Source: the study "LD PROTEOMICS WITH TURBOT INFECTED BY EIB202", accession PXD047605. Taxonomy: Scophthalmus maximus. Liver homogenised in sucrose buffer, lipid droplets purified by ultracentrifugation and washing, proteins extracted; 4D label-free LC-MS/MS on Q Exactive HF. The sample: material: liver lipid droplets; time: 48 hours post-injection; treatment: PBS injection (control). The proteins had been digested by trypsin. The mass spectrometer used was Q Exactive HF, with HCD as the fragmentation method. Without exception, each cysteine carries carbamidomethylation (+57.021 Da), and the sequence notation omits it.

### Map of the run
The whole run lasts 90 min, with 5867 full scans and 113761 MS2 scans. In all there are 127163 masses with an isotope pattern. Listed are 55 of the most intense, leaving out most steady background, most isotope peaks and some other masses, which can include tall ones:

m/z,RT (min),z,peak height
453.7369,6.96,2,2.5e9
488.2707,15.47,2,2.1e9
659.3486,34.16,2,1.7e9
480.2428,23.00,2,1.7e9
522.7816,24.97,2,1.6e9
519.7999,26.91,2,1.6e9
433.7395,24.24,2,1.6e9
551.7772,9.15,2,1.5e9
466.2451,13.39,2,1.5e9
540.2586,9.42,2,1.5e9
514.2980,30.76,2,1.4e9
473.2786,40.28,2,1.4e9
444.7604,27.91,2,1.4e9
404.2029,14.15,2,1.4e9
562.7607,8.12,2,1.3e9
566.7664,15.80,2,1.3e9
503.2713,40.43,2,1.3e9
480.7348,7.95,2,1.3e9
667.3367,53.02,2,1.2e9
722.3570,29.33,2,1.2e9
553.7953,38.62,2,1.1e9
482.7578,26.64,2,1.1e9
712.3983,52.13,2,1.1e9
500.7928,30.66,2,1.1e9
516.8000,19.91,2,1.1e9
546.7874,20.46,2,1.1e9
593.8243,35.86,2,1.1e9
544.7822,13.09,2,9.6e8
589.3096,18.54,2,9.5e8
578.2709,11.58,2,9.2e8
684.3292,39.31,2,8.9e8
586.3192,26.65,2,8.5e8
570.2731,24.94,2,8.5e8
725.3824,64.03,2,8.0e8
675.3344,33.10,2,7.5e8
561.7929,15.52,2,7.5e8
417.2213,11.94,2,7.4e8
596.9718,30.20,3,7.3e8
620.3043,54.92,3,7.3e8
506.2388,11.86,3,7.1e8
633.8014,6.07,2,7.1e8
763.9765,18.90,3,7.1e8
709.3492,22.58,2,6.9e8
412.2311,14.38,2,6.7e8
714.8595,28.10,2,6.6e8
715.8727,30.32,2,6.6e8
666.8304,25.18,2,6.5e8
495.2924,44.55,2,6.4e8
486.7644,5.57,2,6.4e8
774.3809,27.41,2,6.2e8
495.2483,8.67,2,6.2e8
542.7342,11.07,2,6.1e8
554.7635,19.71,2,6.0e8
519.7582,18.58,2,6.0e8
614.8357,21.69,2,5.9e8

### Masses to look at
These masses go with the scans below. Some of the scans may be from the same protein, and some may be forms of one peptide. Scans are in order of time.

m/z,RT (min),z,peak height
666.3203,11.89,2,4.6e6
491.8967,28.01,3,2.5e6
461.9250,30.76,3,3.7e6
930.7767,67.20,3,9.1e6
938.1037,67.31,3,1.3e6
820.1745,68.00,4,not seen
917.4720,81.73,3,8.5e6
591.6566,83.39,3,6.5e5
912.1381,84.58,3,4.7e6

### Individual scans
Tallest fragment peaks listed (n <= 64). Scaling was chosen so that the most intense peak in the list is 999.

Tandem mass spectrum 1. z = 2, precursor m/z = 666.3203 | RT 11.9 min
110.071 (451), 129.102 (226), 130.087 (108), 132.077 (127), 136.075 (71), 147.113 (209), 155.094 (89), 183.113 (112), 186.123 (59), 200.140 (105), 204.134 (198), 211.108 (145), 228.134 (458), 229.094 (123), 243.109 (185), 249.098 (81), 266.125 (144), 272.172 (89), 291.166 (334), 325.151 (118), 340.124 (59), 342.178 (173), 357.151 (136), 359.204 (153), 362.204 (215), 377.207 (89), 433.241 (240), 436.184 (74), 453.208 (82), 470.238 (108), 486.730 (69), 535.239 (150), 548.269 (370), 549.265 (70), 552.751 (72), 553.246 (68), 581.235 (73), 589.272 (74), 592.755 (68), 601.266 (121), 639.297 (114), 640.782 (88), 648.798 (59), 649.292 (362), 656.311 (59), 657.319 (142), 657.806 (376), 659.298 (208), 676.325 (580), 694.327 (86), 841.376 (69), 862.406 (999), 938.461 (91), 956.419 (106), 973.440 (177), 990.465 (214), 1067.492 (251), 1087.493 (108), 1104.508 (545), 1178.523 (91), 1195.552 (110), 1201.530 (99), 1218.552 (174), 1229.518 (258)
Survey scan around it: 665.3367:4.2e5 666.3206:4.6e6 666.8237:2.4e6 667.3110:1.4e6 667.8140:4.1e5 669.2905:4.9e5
Proposed peptide: INNQWQDAASGK, probability 0.99
Peak assignments: 147.113 -> y1, 204.134 -> y2, 291.166 -> y3, 362.204 -> y4, 433.241 -> y5, 548.269 -> y6, 676.325 -> y7, 862.406 -> y8, 990.465 -> y9, 1104.508 -> y10, 1218.552 -> y11, 228.134 -> b2, 342.178 -> b3, 470.238 -> b4, 656.311 -> b5, 129.102 -> y1-H2O, 130.087 -> y1-NH3, 186.123 -> y2-H2O, 266.125 -> y6-NH3^2, 659.298 -> y7-NH3, 973.440 -> y9-NH3, 486.730 -> y9-H2O^2, 1201.530 -> y11-NH3, 601.266 -> y11-NH3^2, 211.108 -> b2-NH3, 325.151 -> b3-NH3, 453.208 -> b4-NH3, 200.140 -> a2, 657.319 -> precursor-H2O^2, 657.806 -> precursor-NH3^2, 229.094 -> int(NN), 243.109 -> int(NQ), 357.151 -> int(NNQ)

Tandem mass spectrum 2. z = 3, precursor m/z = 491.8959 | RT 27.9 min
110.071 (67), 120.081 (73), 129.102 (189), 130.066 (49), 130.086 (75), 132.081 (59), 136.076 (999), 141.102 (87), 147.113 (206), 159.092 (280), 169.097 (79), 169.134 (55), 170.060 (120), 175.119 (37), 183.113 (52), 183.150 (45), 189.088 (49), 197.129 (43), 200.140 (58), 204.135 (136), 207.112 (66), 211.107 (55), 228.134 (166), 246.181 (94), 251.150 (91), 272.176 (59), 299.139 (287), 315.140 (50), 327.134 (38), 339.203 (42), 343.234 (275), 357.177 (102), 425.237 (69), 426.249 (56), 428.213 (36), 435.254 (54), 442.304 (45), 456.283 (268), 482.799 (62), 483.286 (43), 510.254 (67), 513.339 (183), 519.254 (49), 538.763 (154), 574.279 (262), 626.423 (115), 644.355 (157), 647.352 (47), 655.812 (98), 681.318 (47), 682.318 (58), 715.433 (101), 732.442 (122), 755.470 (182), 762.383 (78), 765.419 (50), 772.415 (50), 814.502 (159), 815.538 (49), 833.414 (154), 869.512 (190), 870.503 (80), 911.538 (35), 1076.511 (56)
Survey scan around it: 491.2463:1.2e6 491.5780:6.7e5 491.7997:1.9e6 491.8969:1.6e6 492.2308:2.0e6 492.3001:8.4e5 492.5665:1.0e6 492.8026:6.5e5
Proposed peptide: YYAGWADKWEGK, probability 0.99
Peak assignments: 147.113 -> y1, 204.135 -> y2, 519.254 -> y4, 647.352 -> y5, 762.383 -> y6, 833.414 -> y7, 510.254 -> y8^2, 1076.511 -> y9, 538.763 -> y9^2, 574.279 -> y10^2, 655.812 -> y11^2, 327.134 -> b2, 129.102 -> y1-H2O, 130.086 -> y1-NH3, 299.139 -> a2, 136.076 -> imm(Y), 159.092 -> imm(W)
Probably mixed in: INEIAVPVK [z=2] - 228.134 -> b2, 246.181 -> y2, 343.234 -> y3, 357.177 -> b3, 442.304 -> y4, 513.339 -> y5, 626.423 -> y6, 755.470 -> y7, 869.512 -> y8

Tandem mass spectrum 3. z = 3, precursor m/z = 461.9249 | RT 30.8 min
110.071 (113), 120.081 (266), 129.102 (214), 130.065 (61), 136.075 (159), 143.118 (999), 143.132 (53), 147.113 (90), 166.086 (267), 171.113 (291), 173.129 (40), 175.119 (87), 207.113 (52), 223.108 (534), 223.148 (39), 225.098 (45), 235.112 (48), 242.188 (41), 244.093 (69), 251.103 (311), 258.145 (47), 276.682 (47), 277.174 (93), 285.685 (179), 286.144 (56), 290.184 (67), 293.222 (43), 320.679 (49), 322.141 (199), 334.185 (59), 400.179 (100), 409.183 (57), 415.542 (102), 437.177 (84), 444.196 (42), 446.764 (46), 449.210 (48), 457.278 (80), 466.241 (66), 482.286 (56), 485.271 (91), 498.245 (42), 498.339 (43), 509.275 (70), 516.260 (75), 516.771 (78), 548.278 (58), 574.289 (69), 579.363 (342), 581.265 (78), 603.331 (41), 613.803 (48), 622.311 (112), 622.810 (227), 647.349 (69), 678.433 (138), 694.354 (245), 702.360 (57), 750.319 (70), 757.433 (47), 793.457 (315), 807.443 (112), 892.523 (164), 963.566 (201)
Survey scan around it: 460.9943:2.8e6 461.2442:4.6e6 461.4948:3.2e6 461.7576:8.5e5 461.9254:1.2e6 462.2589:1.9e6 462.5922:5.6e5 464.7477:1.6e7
Proposed peptide: AVSYAVDVPHVVK, probability 0.99
Peak assignments: 147.113 -> y1, 173.129 -> y3^2, 579.363 -> y5, 290.184 -> y5^2, 678.433 -> y6, 793.457 -> y7, 892.523 -> y8, 446.764 -> y8^2, 963.566 -> y9, 482.286 -> y9^2, 171.113 -> b2, 258.145 -> b3, 129.102 -> y1-H2O, 143.118 -> a2, 322.141 -> int(SYA), 334.185 -> int(VPH), 110.071 -> imm(H), 136.075 -> imm(Y)

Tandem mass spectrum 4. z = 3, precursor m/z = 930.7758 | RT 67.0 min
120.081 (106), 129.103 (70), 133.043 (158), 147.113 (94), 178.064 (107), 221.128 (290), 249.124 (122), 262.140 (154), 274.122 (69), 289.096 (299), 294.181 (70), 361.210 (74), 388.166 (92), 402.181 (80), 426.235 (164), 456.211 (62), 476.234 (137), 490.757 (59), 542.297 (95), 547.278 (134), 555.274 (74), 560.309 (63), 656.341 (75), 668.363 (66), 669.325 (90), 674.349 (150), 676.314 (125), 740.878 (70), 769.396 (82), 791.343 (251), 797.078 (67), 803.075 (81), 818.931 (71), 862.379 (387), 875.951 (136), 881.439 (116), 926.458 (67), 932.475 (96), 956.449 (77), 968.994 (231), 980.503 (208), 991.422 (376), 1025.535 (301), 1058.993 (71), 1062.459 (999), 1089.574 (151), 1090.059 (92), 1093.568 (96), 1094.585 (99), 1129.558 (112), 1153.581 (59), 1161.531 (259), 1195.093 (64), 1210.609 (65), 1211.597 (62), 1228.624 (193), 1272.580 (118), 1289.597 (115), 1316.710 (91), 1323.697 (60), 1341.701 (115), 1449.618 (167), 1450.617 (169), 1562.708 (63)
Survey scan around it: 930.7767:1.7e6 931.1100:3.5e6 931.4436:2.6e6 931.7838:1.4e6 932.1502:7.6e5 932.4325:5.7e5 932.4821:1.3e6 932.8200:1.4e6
Proposed peptide: TFPTINPATGEVICQVAEADEADVDK, probability 0.99
Peak assignments: 147.113 -> y1, 262.140 -> y2, 361.210 -> y3, 476.234 -> y4, 547.278 -> y5, 676.314 -> y6, 791.343 -> y7, 862.379 -> y8, 991.422 -> y9, 1062.459 -> y10, 1161.531 -> y11, 1289.597 -> y12, 1449.618 -> y13, 1562.708 -> y14, 1058.993 -> y20^2, 249.124 -> b2, 560.309 -> b5, 674.349 -> b6, 1129.558 -> b11, 1228.624 -> b12, 1341.701 -> b13, 129.103 -> y1-H2O, 542.297 -> b5-H2O, 656.341 -> b6-H2O, 926.458 -> b9-NH3, 1210.609 -> b12-H2O, 1211.597 -> b12-NH3, 1323.697 -> b13-H2O, 221.128 -> a2, 274.122 -> int(IC), 289.096 -> int(CQ), 388.166 -> int(CQV), 402.181 -> int(ICQ), 426.235 -> int(PTIN), 456.211 -> int(PATGE), 120.081 -> imm(F), 133.043 -> imm(C(cam)), 1450.617 -> y13+i

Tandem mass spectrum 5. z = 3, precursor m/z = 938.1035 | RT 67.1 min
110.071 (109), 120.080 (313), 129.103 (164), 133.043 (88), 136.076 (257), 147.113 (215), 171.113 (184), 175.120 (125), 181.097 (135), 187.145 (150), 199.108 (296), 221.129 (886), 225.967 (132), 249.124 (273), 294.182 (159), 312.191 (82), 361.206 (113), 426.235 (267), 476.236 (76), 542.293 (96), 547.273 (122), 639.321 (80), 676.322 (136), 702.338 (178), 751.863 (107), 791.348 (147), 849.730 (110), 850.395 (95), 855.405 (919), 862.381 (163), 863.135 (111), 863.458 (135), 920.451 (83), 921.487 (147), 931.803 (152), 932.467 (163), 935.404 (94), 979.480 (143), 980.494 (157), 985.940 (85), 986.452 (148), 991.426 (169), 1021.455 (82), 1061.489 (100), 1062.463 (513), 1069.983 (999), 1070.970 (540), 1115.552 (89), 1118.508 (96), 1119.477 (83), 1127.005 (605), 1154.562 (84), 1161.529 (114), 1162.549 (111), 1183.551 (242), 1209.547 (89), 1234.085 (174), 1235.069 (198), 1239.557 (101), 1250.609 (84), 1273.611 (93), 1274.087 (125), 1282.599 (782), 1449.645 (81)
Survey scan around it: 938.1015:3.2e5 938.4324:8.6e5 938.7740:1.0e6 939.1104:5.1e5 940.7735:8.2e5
Against scan 4, this peptide measures about 21.98 Da heavier. Recurring here: scan 4's y4, y5, y6, y7, y8, y9, y10 and y11. Shifted by that mass, divided by the ion's charge: that scan's b12 to 1250.609, y20^2 to 1069.983.
Proposed peptide: TFPTINPATGEVICQVAEADEADVDK and a sodium ion in place of a proton (+21.982 Da), position not fixed by the fragments, probability 0.90
Peak assignments: 147.113 -> y1, 361.206 -> y3, 476.236 -> y4, 547.273 -> y5, 676.322 -> y6, 791.348 -> y7, 862.381 -> y8, 991.426 -> y9, 1062.463 -> y10, 1161.529 -> y11, 935.404 -> y17^2, 985.940 -> y18^2, 1021.455 -> y19^2, 1069.983 -> y20^2, 1127.005 -> y21^2, 1183.551 -> y22^2, 1234.085 -> y23^2, 1282.599 -> y24^2, 855.405 -> y24^3, 249.124 -> b2, 1250.609 -> b12, 129.103 -> y1-H2O, 1274.087 -> y24-NH3^2, 542.293 -> b5-H2O, 221.129 -> a2, 171.113 -> int(VA), 181.097 -> int(PT-H2O), 199.108 -> int(PT), 294.182 -> int(PTI-H2O), 312.191 -> int(PTI), 426.235 -> int(PTIN), 120.080 -> imm(F), 133.043 -> imm(C(cam))

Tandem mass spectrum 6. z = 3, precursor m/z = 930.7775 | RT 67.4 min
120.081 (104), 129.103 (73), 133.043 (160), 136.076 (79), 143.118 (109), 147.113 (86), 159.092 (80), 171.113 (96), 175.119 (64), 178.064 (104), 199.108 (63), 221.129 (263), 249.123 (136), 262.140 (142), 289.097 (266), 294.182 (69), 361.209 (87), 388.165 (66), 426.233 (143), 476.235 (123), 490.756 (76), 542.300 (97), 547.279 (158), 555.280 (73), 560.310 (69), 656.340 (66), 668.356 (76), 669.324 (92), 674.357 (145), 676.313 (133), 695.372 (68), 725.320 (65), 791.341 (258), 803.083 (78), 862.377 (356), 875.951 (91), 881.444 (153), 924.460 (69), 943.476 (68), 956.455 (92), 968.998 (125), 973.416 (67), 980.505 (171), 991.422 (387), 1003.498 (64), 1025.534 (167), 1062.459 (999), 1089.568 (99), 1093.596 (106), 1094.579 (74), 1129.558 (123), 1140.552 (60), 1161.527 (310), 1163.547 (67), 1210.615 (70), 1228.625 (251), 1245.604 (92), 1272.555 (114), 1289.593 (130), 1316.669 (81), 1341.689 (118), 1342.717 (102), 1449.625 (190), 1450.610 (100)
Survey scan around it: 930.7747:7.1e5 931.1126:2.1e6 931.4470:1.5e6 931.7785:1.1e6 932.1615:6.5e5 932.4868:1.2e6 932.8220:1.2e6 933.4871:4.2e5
The same precursor as scan 4 and at about the same time. Recurring here: scan 4's y6, y7, y8, y9, y10, y11, y12 and y13.
Proposed peptide: TFPTINPATGEVICQVAEADEADVDK, probability 0.99
Peak assignments: 147.113 -> y1, 262.140 -> y2, 361.209 -> y3, 476.235 -> y4, 547.279 -> y5, 676.313 -> y6, 791.341 -> y7, 862.377 -> y8, 991.422 -> y9, 1062.459 -> y10, 1161.527 -> y11, 1289.593 -> y12, 1449.625 -> y13, 725.320 -> y13^2, 249.123 -> b2, 560.310 -> b5, 674.357 -> b6, 943.476 -> b9, 1129.558 -> b11, 1228.625 -> b12, 1341.689 -> b13, 129.103 -> y1-H2O, 973.416 -> y9-H2O, 1272.555 -> y12-NH3, 1163.547 -> y22-H2O^2, 542.300 -> b5-H2O, 656.340 -> b6-H2O, 1210.615 -> b12-H2O, 221.129 -> a2, 143.118 -> int(VA-CO), 171.113 -> int(VA), 199.108 -> int(PT), 289.097 -> int(CQ), 388.165 -> int(CQV), 426.233 -> int(PTIN), 555.280 -> int(PATGEV), 120.081 -> imm(F), 133.043 -> imm(C(cam))

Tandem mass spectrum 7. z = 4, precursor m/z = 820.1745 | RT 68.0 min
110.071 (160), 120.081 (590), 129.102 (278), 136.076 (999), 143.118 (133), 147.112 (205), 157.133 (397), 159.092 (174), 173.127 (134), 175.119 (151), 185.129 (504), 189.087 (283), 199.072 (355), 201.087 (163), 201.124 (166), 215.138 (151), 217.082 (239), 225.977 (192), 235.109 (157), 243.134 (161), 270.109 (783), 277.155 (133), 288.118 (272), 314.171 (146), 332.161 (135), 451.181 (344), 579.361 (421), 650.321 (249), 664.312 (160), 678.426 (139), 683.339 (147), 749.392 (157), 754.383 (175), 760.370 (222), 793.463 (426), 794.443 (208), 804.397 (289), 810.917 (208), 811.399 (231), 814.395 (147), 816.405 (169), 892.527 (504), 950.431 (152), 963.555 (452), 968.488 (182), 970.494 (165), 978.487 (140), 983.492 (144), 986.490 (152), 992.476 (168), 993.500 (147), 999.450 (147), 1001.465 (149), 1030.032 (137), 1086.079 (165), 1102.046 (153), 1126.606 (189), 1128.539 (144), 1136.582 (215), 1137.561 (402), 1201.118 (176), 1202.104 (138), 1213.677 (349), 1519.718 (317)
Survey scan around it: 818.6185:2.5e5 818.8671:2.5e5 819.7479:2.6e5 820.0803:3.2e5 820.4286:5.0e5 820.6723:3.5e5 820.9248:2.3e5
Compared with scan 3, the neutral mass is about 1893.92 Da heavier. Recurring here: that scan's y1, y3^2, y5, y6, y7, y8 and y9.
Proposed peptide: DTAYLAELETLDNGKPYAVSYAVDVPHVVK, probability 0.99
Peak assignments: 147.112 -> y1, 173.127 -> y3^2, 579.361 -> y5, 678.426 -> y6, 793.463 -> y7, 892.527 -> y8, 963.555 -> y9, 1126.606 -> y10, 1213.677 -> y11, 1086.079 -> y20^2, 1136.582 -> y21^2, 1201.118 -> y22^2, 217.082 -> b2, 288.118 -> b3, 451.181 -> b4, 983.492 -> b18^2, 978.487 -> b27^3, 129.102 -> y1-H2O, 199.072 -> b2-H2O, 270.109 -> b3-H2O, 189.087 -> a2, 157.133 -> int(LA-CO), 185.129 -> int(LA), 201.087 -> int(AE), 215.138 -> int(TL), 235.109 -> int(AY), 243.134 -> int(EL), 277.155 -> int(YL), 314.171 -> int(LAE), 332.161 -> int(PYA), 110.071 -> imm(H), 136.076 -> imm(Y)

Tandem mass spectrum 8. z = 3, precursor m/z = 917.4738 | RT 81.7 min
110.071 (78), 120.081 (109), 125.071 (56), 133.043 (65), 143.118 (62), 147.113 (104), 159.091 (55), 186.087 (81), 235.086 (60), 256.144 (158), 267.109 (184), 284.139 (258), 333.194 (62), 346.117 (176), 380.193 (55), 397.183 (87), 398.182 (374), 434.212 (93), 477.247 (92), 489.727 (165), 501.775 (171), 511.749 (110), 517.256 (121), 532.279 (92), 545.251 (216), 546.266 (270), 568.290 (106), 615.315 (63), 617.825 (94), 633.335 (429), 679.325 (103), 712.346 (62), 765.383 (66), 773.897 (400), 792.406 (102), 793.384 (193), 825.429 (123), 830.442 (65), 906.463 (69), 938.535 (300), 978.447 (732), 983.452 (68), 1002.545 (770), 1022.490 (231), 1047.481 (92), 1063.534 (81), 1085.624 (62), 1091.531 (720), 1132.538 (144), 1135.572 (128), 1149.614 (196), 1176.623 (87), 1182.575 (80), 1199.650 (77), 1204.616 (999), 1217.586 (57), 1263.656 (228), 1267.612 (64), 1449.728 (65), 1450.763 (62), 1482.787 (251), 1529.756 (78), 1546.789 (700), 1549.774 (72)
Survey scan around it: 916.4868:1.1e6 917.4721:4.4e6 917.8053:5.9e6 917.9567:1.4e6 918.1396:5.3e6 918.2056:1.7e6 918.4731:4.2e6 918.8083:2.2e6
Proposed peptide: HEPIGVCGQIIPWNFPLLM[Oxidation]QAWK, probability 0.99
Peak assignments: 147.113 -> y1, 333.194 -> y2, 679.325 -> y5, 792.406 -> y6, 1002.545 -> y8, 501.775 -> y8^2, 1149.614 -> y9, 1263.656 -> y10, 1449.728 -> y11, 1546.789 -> y12, 773.897 -> y12^2, 830.442 -> y13^2, 267.109 -> b2, 477.247 -> b4, 633.335 -> b6, 397.183 -> b7^2, 978.447 -> b9, 489.727 -> b9^2, 1091.531 -> b10, 546.266 -> b10^2, 1204.616 -> b11, 1199.650 -> y10-CH4SO, 1482.787 -> y12-CH4SO, 1529.756 -> y12-NH3, 765.383 -> y12-NH3^2, 1063.534 -> a10, 1176.623 -> a11, 186.087 -> int(GQ), 256.144 -> int(PW-CO), 284.139 -> int(PW), 346.117 -> int(CGQ), 398.182 -> int(PWN), 545.251 -> int(PWNF), 110.071 -> imm(H), 120.081 -> imm(F), 133.043 -> imm(C(cam)), 159.091 -> imm(W)

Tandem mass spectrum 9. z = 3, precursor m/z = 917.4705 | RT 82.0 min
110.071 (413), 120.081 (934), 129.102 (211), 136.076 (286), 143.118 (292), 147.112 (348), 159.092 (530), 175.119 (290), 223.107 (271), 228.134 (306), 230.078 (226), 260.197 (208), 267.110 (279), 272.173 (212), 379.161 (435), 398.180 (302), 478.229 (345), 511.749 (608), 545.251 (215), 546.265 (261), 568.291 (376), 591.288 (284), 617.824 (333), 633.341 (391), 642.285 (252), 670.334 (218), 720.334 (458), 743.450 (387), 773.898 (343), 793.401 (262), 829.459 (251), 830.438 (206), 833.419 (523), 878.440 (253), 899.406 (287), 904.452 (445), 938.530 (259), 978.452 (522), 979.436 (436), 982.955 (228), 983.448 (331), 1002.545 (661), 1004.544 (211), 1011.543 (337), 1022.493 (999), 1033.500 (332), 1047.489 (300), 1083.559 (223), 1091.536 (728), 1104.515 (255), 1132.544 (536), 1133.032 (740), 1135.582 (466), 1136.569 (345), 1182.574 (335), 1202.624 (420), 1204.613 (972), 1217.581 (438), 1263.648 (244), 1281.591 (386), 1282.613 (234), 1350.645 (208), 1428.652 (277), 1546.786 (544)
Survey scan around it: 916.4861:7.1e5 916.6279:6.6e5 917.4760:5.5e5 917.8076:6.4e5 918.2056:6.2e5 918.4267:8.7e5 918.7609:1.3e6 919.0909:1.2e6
Same precursor as scan 8 and at about the same time. The peaks in common include that scan's b10^2, b11, y1, y8, y10, y12, y12^2 and y13^2.
Proposed peptide: HEPIGVCGQIIPWNFPLLM[Oxidation]QAWK, probability 0.90
Peak assignments: 147.112 -> y1, 1002.545 -> y8, 1263.648 -> y10, 1546.786 -> y12, 773.898 -> y12^2, 830.438 -> y13^2, 267.110 -> b2, 633.341 -> b6, 978.452 -> b9, 1091.536 -> b10, 546.265 -> b10^2, 1204.613 -> b11, 129.102 -> y1-H2O, 398.180 -> int(PWN), 545.251 -> int(PWNF), 110.071 -> imm(H), 120.081 -> imm(F), 159.092 -> imm(W)
Probably mixed in: SYQVVSNPYTWFTM[Oxidation]EALEETWR [z=3] - 175.119 -> y1, 379.161 -> b3, 478.229 -> b4, 591.288 -> y4, 720.334 -> y5, 833.419 -> y6, 904.452 -> y7, 1033.500 -> y8, 1428.652 -> y11

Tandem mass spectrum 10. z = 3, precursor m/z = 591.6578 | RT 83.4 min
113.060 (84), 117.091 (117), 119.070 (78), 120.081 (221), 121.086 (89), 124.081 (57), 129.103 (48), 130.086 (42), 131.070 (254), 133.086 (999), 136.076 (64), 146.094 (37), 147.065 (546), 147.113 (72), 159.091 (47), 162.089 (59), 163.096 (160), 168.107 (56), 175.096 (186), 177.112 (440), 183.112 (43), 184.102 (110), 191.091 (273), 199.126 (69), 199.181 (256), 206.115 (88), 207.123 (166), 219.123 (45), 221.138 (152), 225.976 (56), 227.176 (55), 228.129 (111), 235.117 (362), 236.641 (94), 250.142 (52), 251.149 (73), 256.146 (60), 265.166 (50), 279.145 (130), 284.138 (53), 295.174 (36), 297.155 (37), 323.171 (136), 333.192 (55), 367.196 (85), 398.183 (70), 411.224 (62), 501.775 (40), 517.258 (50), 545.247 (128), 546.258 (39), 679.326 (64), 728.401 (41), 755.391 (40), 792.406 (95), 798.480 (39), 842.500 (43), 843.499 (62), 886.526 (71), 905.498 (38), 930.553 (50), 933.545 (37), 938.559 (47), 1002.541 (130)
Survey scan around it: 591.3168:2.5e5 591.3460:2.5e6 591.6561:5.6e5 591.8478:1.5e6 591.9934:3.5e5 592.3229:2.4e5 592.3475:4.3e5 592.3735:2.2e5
Compared with scan 9, the neutral mass is about 977.44 Da lighter. Recurring here: scan 9's y1 and y8. Moved by the same mass: scan 9's b11 to 227.176 (b2 here).
Proposed peptide: IIPWNFPLLM[Oxidation]QAWK, probability 0.90
Peak assignments: 147.113 -> y1, 333.192 -> y2, 679.326 -> y5, 792.406 -> y6, 905.498 -> y7, 1002.541 -> y8, 501.775 -> y8^2, 227.176 -> b2, 129.103 -> y1-H2O, 130.086 -> y1-NH3, 199.181 -> a2, 120.081 -> imm(F), 159.091 -> imm(W)

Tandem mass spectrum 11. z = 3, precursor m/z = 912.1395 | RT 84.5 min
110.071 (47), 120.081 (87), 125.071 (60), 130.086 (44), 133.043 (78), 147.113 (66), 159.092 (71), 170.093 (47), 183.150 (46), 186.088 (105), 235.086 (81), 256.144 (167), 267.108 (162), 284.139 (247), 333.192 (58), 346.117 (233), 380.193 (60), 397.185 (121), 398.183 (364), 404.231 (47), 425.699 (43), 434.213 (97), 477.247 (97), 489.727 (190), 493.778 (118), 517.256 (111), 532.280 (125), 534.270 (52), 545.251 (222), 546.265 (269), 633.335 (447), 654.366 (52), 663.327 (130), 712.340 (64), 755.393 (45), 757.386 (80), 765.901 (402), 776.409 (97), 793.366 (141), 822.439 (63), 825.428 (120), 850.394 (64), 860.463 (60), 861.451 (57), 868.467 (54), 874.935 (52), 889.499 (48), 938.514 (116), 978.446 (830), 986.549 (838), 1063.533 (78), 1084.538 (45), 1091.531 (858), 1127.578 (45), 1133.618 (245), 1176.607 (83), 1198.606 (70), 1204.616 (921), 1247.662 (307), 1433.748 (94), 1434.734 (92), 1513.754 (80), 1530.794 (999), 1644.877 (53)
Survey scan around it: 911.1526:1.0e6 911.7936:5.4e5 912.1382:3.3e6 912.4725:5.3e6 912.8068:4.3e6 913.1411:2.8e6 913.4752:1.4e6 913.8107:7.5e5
Compared with scan 9, the neutral mass is about 15.99 Da lighter. The peaks in common include that scan's b2, b6, b9, b10, b10^2, b11 and y1. Moved by the same mass, divided by the ion's charge: scan 9's y8 to 986.549, y10 to 1247.662, y12 to 1530.794, y12^2 to 765.901, y13^2 to 822.439.
Proposed peptide: HEPIGVCGQIIPWNFPLLMQAWK, probability 0.99
Peak assignments: 147.113 -> y1, 333.192 -> y2, 404.231 -> y3, 663.327 -> y5, 776.409 -> y6, 889.499 -> y7, 986.549 -> y8, 493.778 -> y8^2, 1133.618 -> y9, 1247.662 -> y10, 1433.748 -> y11, 1530.794 -> y12, 765.901 -> y12^2, 822.439 -> y13^2, 267.108 -> b2, 477.247 -> b4, 534.270 -> b5, 633.335 -> b6, 793.366 -> b7, 397.185 -> b7^2, 850.394 -> b8, 425.699 -> b8^2, 978.446 -> b9, 489.727 -> b9^2, 1091.531 -> b10, 546.265 -> b10^2, 1204.616 -> b11, 874.935 -> b15^2, 130.086 -> y1-NH3, 380.193 -> y6-NH3^2, 1513.754 -> y12-NH3, 757.386 -> y12-NH3^2, 1063.533 -> a10, 186.088 -> int(GQ), 256.144 -> int(PW-CO), 284.139 -> int(PW), 346.117 -> int(CGQ), 398.183 -> int(PWN), 545.251 -> int(PWNF), 654.366 -> int(PLLMQA), 110.071 -> imm(H), 120.081 -> imm(F), 133.043 -> imm(C(cam)), 159.092 -> imm(W)

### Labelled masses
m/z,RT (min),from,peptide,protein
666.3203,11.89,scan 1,INNQWQDAASGK,aldehyde dehydrogenase (NAD(+)) (A0A8D3ED83)
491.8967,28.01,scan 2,YYAGWADKWEGK,aldehyde dehydrogenase (NAD(+)) (A0A8D3ED83)
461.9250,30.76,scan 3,AVSYAVDVPHVVK,aldehyde dehydrogenase (NAD(+)) (A0A8D3ED83)
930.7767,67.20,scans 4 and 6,TFPTINPATGEVICQVAEADEADVDK,aldehyde dehydrogenase (NAD(+)) (A0A8D3ED83)
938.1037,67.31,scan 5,TFPTINPATGEVICQVAEADEADVDK with a sodium ion in place of a proton (+21.982 Da); the site is not settled,aldehyde dehydrogenase (NAD(+)) (A0A8D3ED83)
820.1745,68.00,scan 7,DTAYLAELETLDNGKPYAVSYAVDVPHVVK,aldehyde dehydrogenase (NAD(+)) (A0A8D3ED83)
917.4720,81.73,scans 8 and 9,HEPIGVCGQIIPWNFPLLM[Oxidation]QAWK,aldehyde dehydrogenase (NAD(+)) (A0A8D3ED83)
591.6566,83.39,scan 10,IIPWNFPLLM[Oxidation]QAWK,aldehyde dehydrogenase (NAD(+)) (A0A8D3ED83)
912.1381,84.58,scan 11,HEPIGVCGQIIPWNFPLLMQAWK,aldehyde dehydrogenase (NAD(+)) (A0A8D3ED83)

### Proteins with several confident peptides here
- Scans 1, 2, 3, 4, 5, 6, 7, 8, 9, 10 and 11: 7 peptides of aldehyde dehydrogenase (NAD(+)) (LOC118302465, A0A8D3ED83). These scans cover residues 47-84, 121-150, 154-165 and 179-201 of its 523 residues.